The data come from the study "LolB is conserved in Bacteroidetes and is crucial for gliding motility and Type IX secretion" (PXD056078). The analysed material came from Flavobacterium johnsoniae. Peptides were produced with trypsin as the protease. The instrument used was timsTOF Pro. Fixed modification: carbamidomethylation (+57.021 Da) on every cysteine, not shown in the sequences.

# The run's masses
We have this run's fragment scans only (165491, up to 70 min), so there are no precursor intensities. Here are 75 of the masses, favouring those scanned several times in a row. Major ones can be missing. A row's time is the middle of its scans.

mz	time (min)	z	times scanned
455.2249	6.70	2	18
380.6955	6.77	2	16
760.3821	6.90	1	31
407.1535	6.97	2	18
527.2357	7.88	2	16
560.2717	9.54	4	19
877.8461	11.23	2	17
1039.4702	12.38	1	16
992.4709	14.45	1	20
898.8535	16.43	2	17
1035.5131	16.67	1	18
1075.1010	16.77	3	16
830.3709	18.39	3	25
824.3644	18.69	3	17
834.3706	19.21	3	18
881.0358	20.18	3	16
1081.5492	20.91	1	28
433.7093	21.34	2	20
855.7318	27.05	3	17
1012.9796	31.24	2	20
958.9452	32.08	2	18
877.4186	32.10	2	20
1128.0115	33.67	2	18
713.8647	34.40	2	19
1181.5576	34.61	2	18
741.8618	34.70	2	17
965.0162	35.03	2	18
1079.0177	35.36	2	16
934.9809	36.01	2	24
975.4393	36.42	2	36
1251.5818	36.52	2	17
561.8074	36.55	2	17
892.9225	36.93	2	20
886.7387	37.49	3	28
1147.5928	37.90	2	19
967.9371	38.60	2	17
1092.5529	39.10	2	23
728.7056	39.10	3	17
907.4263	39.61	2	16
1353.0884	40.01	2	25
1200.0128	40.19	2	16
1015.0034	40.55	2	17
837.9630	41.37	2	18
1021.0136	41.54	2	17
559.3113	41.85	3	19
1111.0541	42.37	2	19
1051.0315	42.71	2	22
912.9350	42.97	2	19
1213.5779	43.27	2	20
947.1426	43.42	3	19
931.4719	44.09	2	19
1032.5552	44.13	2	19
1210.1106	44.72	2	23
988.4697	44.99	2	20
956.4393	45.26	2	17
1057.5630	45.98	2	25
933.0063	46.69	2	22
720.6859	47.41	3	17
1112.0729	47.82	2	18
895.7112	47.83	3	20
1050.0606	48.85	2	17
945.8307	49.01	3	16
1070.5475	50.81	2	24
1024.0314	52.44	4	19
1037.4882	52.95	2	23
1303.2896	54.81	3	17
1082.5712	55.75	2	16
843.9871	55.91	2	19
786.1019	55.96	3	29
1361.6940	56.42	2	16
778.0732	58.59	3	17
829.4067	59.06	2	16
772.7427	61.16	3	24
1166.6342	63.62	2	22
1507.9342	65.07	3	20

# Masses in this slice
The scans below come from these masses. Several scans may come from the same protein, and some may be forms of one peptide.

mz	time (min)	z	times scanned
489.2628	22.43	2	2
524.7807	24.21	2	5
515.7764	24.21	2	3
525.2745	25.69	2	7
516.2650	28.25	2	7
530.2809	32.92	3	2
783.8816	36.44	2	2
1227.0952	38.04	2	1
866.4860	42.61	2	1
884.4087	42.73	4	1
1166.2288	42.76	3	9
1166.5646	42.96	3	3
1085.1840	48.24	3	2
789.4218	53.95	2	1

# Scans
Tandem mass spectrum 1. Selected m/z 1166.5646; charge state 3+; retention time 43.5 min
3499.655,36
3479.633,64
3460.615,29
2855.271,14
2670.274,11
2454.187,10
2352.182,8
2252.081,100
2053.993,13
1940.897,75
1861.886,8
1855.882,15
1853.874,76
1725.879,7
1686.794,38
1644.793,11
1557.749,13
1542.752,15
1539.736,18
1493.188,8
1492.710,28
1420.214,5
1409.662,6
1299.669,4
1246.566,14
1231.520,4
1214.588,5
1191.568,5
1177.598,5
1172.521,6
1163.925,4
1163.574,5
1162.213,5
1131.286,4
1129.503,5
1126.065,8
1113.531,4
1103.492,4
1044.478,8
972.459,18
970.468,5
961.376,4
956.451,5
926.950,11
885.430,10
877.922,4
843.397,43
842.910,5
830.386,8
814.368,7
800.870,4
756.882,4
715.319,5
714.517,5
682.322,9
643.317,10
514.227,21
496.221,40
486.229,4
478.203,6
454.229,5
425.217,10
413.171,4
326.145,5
Proposed peptide: NNPSTPAFTNTTPTLSPAPSTDLTN[+0.9840]ANQFAYSR [85%]
Protein: TonB-dependent receptor, plug (Fjoh_1490, A5FJU2)
Matched peaks:
326.15 → b3
413.17 → b4
425.22 → y3
454.23 → internal-PSTPA
486.23 → a5
496.22 → b5-H2O
514.23 → b5
643.32 → y5
682.32 → b7
843.40 → y15 2+
885.43 → y7
956.45 → y8
1044.48 → b10
1172.52 → y10
1246.57 → b12
1492.71 → y28 2+
1539.74 → b15-H2O
1557.75 → b15
1644.79 → b16
1853.87 → y17
1940.90 → y18
2053.99 → y19
2252.08 → y21
2454.19 → y23

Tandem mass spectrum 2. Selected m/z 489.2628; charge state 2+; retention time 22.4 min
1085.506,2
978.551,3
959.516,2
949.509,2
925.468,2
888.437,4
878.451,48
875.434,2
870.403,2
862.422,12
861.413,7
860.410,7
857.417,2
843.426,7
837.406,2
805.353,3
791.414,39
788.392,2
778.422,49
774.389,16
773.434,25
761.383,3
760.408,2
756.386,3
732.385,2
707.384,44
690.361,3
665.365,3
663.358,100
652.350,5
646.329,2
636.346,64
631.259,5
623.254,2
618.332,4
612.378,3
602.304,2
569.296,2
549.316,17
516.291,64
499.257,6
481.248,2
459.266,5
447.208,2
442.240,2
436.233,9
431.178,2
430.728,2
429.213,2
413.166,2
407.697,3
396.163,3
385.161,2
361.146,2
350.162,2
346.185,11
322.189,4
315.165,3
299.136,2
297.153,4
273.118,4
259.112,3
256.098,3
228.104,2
Proposed peptide: VSQFGLNGR [99%]
Protein: TonB-dependent receptor, plug (Fjoh_1490, A5FJU2)
Matched peaks:
297.15 → b3-H2O
315.17 → b3
346.19 → y3
430.73 → y8-H2O 2+
442.24 → y4-NH3
459.27 → y4
499.26 → y5-NH3
516.29 → y5
646.33 → y6-NH3
663.36 → y6
774.39 → y7-NH3
791.41 → y7
861.41 → y8-NH3
878.45 → y8

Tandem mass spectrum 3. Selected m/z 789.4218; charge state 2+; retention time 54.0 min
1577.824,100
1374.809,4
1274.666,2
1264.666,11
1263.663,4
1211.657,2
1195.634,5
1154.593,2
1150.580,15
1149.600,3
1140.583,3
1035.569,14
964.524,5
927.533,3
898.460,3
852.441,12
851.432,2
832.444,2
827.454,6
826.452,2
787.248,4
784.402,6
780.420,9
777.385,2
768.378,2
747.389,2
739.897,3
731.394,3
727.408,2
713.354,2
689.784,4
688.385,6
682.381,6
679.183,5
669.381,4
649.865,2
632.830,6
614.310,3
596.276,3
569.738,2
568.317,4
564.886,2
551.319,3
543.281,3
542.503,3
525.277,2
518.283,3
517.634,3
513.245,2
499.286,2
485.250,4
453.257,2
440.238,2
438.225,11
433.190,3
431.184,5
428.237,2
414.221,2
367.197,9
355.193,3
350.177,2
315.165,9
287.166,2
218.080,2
Proposed peptide: TNVLDAIYHLAYGK [99%]
Protein: DNA replication and repair protein RecF (recF, A5FNH5)
Matched peaks:
287.17 → a3
315.17 → b3
350.18 → y3-NH3
367.20 → y3
485.25 → internal-AIYH
518.28 → y9 2+
525.28 → b5-H2O
543.28 → b5
551.32 → y5
614.31 → b6
688.39 → y6
727.41 → b7
780.42 → prec-H2O 2+
851.43 → y7
964.52 → y8
1035.57 → y9
1140.58 → b10
1150.58 → y10
1211.66 → b11
1263.66 → y11
1577.82 → prec

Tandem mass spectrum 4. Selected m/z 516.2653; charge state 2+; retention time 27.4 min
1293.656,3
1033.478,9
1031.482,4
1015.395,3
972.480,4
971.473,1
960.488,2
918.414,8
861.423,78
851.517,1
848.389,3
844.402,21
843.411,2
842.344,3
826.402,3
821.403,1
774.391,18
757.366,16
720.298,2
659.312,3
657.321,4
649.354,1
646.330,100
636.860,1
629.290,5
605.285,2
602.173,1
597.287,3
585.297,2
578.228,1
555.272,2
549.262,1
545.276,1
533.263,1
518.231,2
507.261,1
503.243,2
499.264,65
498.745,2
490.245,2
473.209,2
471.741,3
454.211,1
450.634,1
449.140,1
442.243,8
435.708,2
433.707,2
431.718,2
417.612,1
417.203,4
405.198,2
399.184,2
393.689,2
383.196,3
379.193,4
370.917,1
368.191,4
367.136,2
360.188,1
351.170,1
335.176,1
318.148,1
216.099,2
Proposed peptide: AVSQFGLN[-17.0265]GR [70%]
Protein: TonB-dependent receptor, plug (Fjoh_1490, A5FJU2), if the peptide is right
Matched peaks:
216.10 → internal-SQ
368.19 → b4-H2O
442.24 → y4
471.74 → y9-H2O 2+
499.26 → y5
507.26 → prec-H2O 2+
533.26 → b5
646.33 → y6
757.37 → y7-NH3
774.39 → y7
843.41 → y8-H2O
844.40 → y8-NH3
861.42 → y8
960.49 → y9

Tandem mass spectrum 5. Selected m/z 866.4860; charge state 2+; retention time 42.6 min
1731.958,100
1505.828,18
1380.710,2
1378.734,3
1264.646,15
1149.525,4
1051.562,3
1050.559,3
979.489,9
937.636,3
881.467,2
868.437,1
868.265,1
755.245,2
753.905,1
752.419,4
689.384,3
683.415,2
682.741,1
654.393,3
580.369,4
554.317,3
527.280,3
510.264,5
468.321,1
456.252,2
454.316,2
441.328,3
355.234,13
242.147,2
Proposed peptide: LIQIVDAIDGDKIYR [60%]
Protein: Transcriptional regulator, BadM/Rrf2 family (SAMN05444388_105157, A0A1M5NX71), if the peptide is right
Matched peaks:
355.23 → b3
468.32 → b4
689.38 → y12 2+
1050.56 → y9
1051.56 → y9 iso1
1264.65 → y11
1731.96 → prec

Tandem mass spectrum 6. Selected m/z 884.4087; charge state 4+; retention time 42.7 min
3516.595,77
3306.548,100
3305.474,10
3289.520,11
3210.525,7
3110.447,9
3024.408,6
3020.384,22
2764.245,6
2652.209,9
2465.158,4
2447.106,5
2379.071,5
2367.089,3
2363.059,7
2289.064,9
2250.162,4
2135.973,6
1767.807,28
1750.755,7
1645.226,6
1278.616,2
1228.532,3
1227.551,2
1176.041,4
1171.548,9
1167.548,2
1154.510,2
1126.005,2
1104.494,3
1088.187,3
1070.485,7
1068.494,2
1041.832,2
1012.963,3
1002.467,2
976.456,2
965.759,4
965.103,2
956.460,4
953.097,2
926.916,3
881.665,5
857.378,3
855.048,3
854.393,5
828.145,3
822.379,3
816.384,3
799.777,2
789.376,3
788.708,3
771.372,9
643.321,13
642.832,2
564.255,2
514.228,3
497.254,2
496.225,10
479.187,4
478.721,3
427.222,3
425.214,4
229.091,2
Proposed peptide: NNPSTPAFTNTTPTLSPAPSTDLTNANQFAYSR + a calcium ion in place of two protons (+37.947 Da) (site open) [40%]
Protein: TonB-dependent receptor, plug (Fjoh_1490, A5FJU2), if the peptide is right
Matched peaks:
229.09 → b2
425.21 → y3
514.23 → b5
642.83 → y11 2+
643.32 → y5
771.37 → y6
956.46 → y8
1070.49 → y9
1154.51 → y10-NH3
1171.55 → y10
1645.23 → y31-NH3 2+
1767.81 → prec 2+
2289.06 → y21
2447.11 → b24-H2O
2465.16 → b24
2764.25 → b27
3110.45 → b30
3289.52 → y31-NH3
3306.55 → y31

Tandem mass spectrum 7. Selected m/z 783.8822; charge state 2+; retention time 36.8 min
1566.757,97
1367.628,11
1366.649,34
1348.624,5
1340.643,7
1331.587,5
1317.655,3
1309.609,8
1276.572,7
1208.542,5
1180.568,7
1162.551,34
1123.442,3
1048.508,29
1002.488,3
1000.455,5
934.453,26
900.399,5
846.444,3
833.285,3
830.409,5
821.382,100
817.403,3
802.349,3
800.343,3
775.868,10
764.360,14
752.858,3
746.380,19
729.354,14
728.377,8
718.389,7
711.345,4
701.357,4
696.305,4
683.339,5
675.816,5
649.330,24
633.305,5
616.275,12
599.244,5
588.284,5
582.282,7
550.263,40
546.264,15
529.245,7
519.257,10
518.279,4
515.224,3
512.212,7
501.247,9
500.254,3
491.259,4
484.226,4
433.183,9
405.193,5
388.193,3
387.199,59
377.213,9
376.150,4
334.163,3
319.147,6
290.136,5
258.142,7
Proposed peptide: TVGFNNIGDVYPDR [99%]
Protein: TonB-dependent receptor, plug (Fjoh_1490, A5FJU2)
Matched peaks:
258.14 → b3
376.15 → internal-YPD
387.20 → y3
433.18 → internal-GFNN
491.26 → a5
501.25 → b5-H2O
519.26 → b5
550.26 → y4
616.28 → b6-NH3
633.31 → b6
649.33 → y5
718.39 → a7
728.38 → b7-H2O
729.35 → b7-NH3
746.38 → b7
764.36 → y6
821.38 → y7
934.45 → y8
1048.51 → y9
1162.55 → y10
1180.57 → b11
1309.61 → y11
1348.62 → y12-H2O
1366.65 → y12
1566.76 → prec

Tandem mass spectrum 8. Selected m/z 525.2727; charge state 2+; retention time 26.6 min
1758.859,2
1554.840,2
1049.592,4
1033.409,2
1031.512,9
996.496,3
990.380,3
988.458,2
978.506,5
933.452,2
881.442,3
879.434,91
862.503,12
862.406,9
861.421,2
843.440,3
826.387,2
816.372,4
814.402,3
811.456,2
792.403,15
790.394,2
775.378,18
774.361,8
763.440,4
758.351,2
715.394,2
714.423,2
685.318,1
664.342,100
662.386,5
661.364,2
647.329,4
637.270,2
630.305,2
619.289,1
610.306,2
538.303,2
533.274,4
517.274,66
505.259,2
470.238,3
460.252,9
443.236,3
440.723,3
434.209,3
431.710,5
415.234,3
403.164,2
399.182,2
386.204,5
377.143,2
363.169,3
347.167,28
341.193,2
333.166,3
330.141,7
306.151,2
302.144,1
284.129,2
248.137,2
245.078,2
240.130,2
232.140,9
Proposed peptide: AVSQFGLN[+0.9840]GR [99%]
Protein: TonB-dependent receptor, plug (Fjoh_1490, A5FJU2)
Matched peaks:
232.14 → y2
330.14 → y3-NH3
347.17 → y3
363.17 → internal-SQF
386.20 → b4
431.71 → y8-NH3 2+
460.25 → y4
517.27 → y5
533.27 → b5
664.34 → y6
775.38 → y7-NH3
792.40 → y7
861.42 → y8-H2O
862.41 → y8-NH3
879.43 → y8
978.51 → y9

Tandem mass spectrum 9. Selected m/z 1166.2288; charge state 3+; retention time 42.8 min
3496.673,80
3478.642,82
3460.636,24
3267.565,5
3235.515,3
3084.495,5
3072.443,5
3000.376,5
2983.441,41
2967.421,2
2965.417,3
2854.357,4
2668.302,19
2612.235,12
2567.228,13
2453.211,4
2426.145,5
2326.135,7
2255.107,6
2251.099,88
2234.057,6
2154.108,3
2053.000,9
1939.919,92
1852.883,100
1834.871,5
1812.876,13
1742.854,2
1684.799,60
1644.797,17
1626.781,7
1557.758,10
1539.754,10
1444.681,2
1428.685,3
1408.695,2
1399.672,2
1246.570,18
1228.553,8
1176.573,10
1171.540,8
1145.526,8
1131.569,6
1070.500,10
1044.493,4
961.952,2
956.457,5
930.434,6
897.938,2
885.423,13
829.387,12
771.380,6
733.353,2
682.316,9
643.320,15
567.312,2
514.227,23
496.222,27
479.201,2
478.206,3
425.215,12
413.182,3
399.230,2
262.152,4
Against scan 1, the neutral mass is about 1.01 Da lighter. Shared peaks include that scan's b7, b12, b15, b16, y3, y5, y7 and y8. Shifted by that mass: that scan's y17 to 1852.88, y18 to 1939.92, y19 to 2053.00, y21 to 2251.10, y23 to 2453.21.
Proposed peptide: NNPSTPAFTNTTPTLSPAPSTDLTNANQFAYSR [99%]
Protein: TonB-dependent receptor, plug (Fjoh_1490, A5FJU2)
Matched peaks:
262.15 → y2
413.18 → b4
425.22 → y3
496.22 → b5-H2O
514.23 → b5
567.31 → internal-PTLSPA
643.32 → y5
682.32 → b7
771.38 → y6
829.39 → b8
885.42 → y7
930.43 → b9
956.46 → y8
961.95 → y18-NH3 2+
1070.50 → y9
1145.53 → b11
1171.54 → y10
1176.57 → y22 2+
1228.55 → b12-H2O
1246.57 → b12
1399.67 → y12
1444.68 → b14
1539.75 → b15-H2O
1557.76 → b15
1626.78 → b16-H2O
1644.80 → b16
1684.80 → y15
1812.88 → b18
1834.87 → y17-H2O
1852.88 → y17
1939.92 → y18
2053.00 → y19
2234.06 → y21-NH3
2251.10 → y21
2326.14 → b23
2453.21 → y23
2567.23 → y24
2612.24 → b26
2668.30 → y25
2854.36 → b28
2965.42 → y28-H2O
2983.44 → y28
3072.44 → b30
3084.50 → y29
3235.52 → b31
3496.67 → prec

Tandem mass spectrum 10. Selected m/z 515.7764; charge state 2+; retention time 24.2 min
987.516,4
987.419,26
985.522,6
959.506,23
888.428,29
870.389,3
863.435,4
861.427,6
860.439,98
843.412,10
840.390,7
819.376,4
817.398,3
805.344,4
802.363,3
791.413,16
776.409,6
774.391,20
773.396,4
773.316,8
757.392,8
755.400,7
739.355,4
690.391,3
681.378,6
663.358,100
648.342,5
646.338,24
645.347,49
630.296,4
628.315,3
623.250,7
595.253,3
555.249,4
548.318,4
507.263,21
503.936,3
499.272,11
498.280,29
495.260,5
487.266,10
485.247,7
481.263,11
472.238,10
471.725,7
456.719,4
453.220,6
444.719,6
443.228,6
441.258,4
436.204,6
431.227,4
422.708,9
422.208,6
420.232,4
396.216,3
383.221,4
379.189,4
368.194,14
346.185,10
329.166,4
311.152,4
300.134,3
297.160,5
Compared with scan 2, the neutral mass is about 53.03 Da heavier. The peaks in common include scan 2's y3, y6 and y7. Moved by the same mass: that scan's b3 to 368.19 (b4 here).
Proposed peptide: AVS[-18.0106]QFGLNGR [80%]
Protein: TonB-dependent receptor, plug (Fjoh_1490, A5FJU2), if the peptide is right
Matched peaks:
346.19 → y3
368.19 → b4
396.22 → y7 2+
422.21 → y8-NH3 2+
441.26 → y4-H2O
507.26 → prec-NH3 2+
646.34 → y6-NH3
663.36 → y6
774.39 → y7-NH3
791.41 → y7
843.41 → y8-NH3
860.44 → y8
959.51 → y9

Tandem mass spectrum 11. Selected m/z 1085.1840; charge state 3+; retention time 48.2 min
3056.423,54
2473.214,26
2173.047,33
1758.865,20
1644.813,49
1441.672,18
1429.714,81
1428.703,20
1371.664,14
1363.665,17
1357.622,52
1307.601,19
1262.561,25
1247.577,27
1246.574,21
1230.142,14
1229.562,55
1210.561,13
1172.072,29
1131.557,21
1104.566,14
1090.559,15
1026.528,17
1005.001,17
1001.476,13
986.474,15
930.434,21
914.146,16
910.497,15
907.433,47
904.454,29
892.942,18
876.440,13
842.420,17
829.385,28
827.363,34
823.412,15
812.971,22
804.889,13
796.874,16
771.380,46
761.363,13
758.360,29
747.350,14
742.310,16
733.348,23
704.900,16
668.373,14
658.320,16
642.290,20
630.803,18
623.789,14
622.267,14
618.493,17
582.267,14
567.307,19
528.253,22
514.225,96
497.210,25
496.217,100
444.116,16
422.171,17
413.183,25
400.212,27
Against scan 9, this peptide measures about 243.13 Da lighter. Recurring here: that scan's b4, b5, b8, b9, b12 and b16. Shifted by that mass: scan 9's y6 to 528.25 (y4 here), y7 to 642.29 (y5 here), y9 to 827.36 (y7 here), y15 to 1441.67 (y13 here).
Proposed peptide: NNPSTPAFTNTTPTLSPAPSTDLTNANQFAY [90%]
Protein: TonB-dependent receptor, plug (Fjoh_1490, A5FJU2)
Matched peaks:
413.18 → b4
496.22 → b5-H2O
514.23 → b5
528.25 → y4
642.29 → y5
827.36 → y7
829.39 → b8
930.43 → b9
1229.56 → b12-NH3
1246.57 → b12
1247.58 → b12 iso1
1441.67 → y13
1644.81 → b16

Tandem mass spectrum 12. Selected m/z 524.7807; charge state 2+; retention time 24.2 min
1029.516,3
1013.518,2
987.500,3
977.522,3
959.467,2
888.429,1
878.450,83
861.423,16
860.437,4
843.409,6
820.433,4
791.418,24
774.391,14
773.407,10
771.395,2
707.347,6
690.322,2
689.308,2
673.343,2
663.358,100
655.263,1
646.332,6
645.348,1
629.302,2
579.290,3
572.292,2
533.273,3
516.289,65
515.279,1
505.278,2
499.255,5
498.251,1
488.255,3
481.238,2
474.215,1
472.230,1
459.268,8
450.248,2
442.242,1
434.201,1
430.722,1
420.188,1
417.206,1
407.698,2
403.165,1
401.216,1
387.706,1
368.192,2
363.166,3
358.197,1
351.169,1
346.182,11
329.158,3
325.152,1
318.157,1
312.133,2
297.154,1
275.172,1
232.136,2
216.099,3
Against scan 8, the neutral mass is about 0.98 Da lighter. Shared peaks include that scan's b5. Moved by the same mass: scan 8's y3 to 346.18, y4 to 459.27, y5 to 516.29, y6 to 663.36, y7 to 791.42.
Proposed peptide: AVSQFGLNGR [99%]
Protein: TonB-dependent receptor, plug (Fjoh_1490, A5FJU2)
Matched peaks:
216.10 → internal-SQ
329.16 → y3-NH3
346.18 → y3
363.17 → internal-SQF
368.19 → b4-H2O
420.19 → internal-SQFG
430.72 → y8-H2O 2+
442.24 → y4-NH3
459.27 → y4
505.28 → a5
516.29 → y5
533.27 → b5
646.33 → y6-NH3
663.36 → y6
774.39 → y7-NH3
791.42 → y7
860.44 → y8-H2O
861.42 → y8-NH3
878.45 → y8
977.52 → y9

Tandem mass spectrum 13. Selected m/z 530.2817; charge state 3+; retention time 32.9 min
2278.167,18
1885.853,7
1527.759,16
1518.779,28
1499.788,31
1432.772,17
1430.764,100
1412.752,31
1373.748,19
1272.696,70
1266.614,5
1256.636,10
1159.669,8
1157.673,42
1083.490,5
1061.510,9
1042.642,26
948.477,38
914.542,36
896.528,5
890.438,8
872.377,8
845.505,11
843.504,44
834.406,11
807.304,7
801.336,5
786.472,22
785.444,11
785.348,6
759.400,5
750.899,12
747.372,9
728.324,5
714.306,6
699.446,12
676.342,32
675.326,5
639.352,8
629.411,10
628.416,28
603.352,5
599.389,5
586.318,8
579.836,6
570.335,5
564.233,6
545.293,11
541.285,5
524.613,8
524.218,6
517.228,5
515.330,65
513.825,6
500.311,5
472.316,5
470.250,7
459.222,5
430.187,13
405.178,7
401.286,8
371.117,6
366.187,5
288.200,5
Proposed peptide: ANLSQVTSSADNLLR [45%]
Protein: SusC/RagA family protein (BKM63_22465, A0A1J7C1M6), if the peptide is right
Matched peaks:
288.20 → y2
401.29 → y3
515.33 → y4
524.61 → prec-NH3 3+
750.90 → y14-NH3 2+
759.40 → y14 2+
1499.79 → y14-H2O

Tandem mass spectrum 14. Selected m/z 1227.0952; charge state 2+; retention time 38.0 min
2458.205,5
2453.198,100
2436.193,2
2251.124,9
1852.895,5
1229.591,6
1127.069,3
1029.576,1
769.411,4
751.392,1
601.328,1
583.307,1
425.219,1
Against scan 9, this peptide measures about 1043.49 Da lighter. Shared peaks include scan 9's y3, y17 and y21.
Proposed peptide: TTPTLSPAPSTDLTNANQFAYSR [60%]
Protein: TonB-dependent receptor, plug (Fjoh_1490, A5FJU2), if the peptide is right
Matched peaks:
425.22 → y3
583.31 → b6-H2O
601.33 → b6
751.39 → b8-H2O
769.41 → b8
1852.90 → y17
2251.12 → y21

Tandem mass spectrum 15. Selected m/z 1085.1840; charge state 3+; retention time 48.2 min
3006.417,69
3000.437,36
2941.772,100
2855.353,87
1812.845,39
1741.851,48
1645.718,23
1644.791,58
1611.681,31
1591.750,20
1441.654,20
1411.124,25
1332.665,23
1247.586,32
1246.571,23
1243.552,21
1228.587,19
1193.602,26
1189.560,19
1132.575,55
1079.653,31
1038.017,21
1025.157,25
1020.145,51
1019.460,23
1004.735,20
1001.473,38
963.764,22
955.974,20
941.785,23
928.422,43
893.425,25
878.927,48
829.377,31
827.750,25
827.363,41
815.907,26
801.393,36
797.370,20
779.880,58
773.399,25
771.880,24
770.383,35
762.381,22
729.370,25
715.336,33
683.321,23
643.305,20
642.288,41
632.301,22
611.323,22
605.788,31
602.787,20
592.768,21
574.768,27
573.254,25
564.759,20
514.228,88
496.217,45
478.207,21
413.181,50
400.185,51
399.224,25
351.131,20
Same precursor as scan 11 and at about the same time. The peaks in common include that scan's b4, b5, b8, b12, b16, y5, y7 and y13.
Proposed peptide: NNPSTPAFTNTTPTLSPAPSTDLTNANQFAY [90%]
Protein: TonB-dependent receptor, plug (Fjoh_1490, A5FJU2)
Matched peaks:
399.22 → internal-PTLS
400.19 → y3
413.18 → b4
496.22 → b5-H2O
514.23 → b5
632.30 → internal-PAFTNT
642.29 → y5
801.39 → a8
827.36 → y7
829.38 → b8
928.42 → y8
1246.57 → b12
1441.65 → y13
1591.75 → y15-H2O
1644.79 → b16
1741.85 → b17
1812.85 → b18

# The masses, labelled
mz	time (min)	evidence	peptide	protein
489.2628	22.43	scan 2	VSQFGLNGR	TonB-dependent receptor, plug (A5FJU2)
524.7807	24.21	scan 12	AVSQFGLNGR	TonB-dependent receptor, plug (A5FJU2)
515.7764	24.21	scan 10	AVS[-18.0106]QFGLNGR (uncertain)	TonB-dependent receptor, plug (A5FJU2), if the peptide is right
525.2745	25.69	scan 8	AVSQFGLN[+0.9840]GR	TonB-dependent receptor, plug (A5FJU2)
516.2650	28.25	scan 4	AVSQFGLN[-17.0265]GR (uncertain)	TonB-dependent receptor, plug (A5FJU2), if the peptide is right
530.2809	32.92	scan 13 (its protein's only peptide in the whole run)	ANLSQVTSSADNLLR (only a guess)	SusC/RagA family protein (A0A1J7C1M6), if the peptide is right (rests on one peptide)
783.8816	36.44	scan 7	TVGFNNIGDVYPDR	TonB-dependent receptor, plug (A5FJU2)
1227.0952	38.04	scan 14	TTPTLSPAPSTDLTNANQFAYSR (uncertain)	TonB-dependent receptor, plug (A5FJU2), if the peptide is right
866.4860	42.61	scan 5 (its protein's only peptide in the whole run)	LIQIVDAIDGDKIYR (uncertain)	Transcriptional regulator, BadM/Rrf2 family (A0A1M5NX71), if the peptide is right (rests on one peptide)
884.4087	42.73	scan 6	NNPSTPAFTNTTPTLSPAPSTDLTNANQFAYSR, carrying a calcium ion in place of two protons (+37.947 Da) at an undetermined site (only a guess)	TonB-dependent receptor, plug (A5FJU2), if the peptide is right
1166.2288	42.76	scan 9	NNPSTPAFTNTTPTLSPAPSTDLTNANQFAYSR	TonB-dependent receptor, plug (A5FJU2)
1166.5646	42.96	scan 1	NNPSTPAFTNTTPTLSPAPSTDLTN[+0.9840]ANQFAYSR	TonB-dependent receptor, plug (A5FJU2)
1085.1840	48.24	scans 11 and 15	NNPSTPAFTNTTPTLSPAPSTDLTNANQFAY	TonB-dependent receptor, plug (A5FJU2)
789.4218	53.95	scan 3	TNVLDAIYHLAYGK	recF

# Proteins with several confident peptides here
- Scans 1, 2, 7, 8, 9, 11, 12 and 15: 5 peptides of TonB-dependent receptor, plug (Fjoh_1490, A5FJU2). These scans cover residues 882-938 of its 948 residues. Scans 4, 6, 10 and 14 may belong here too.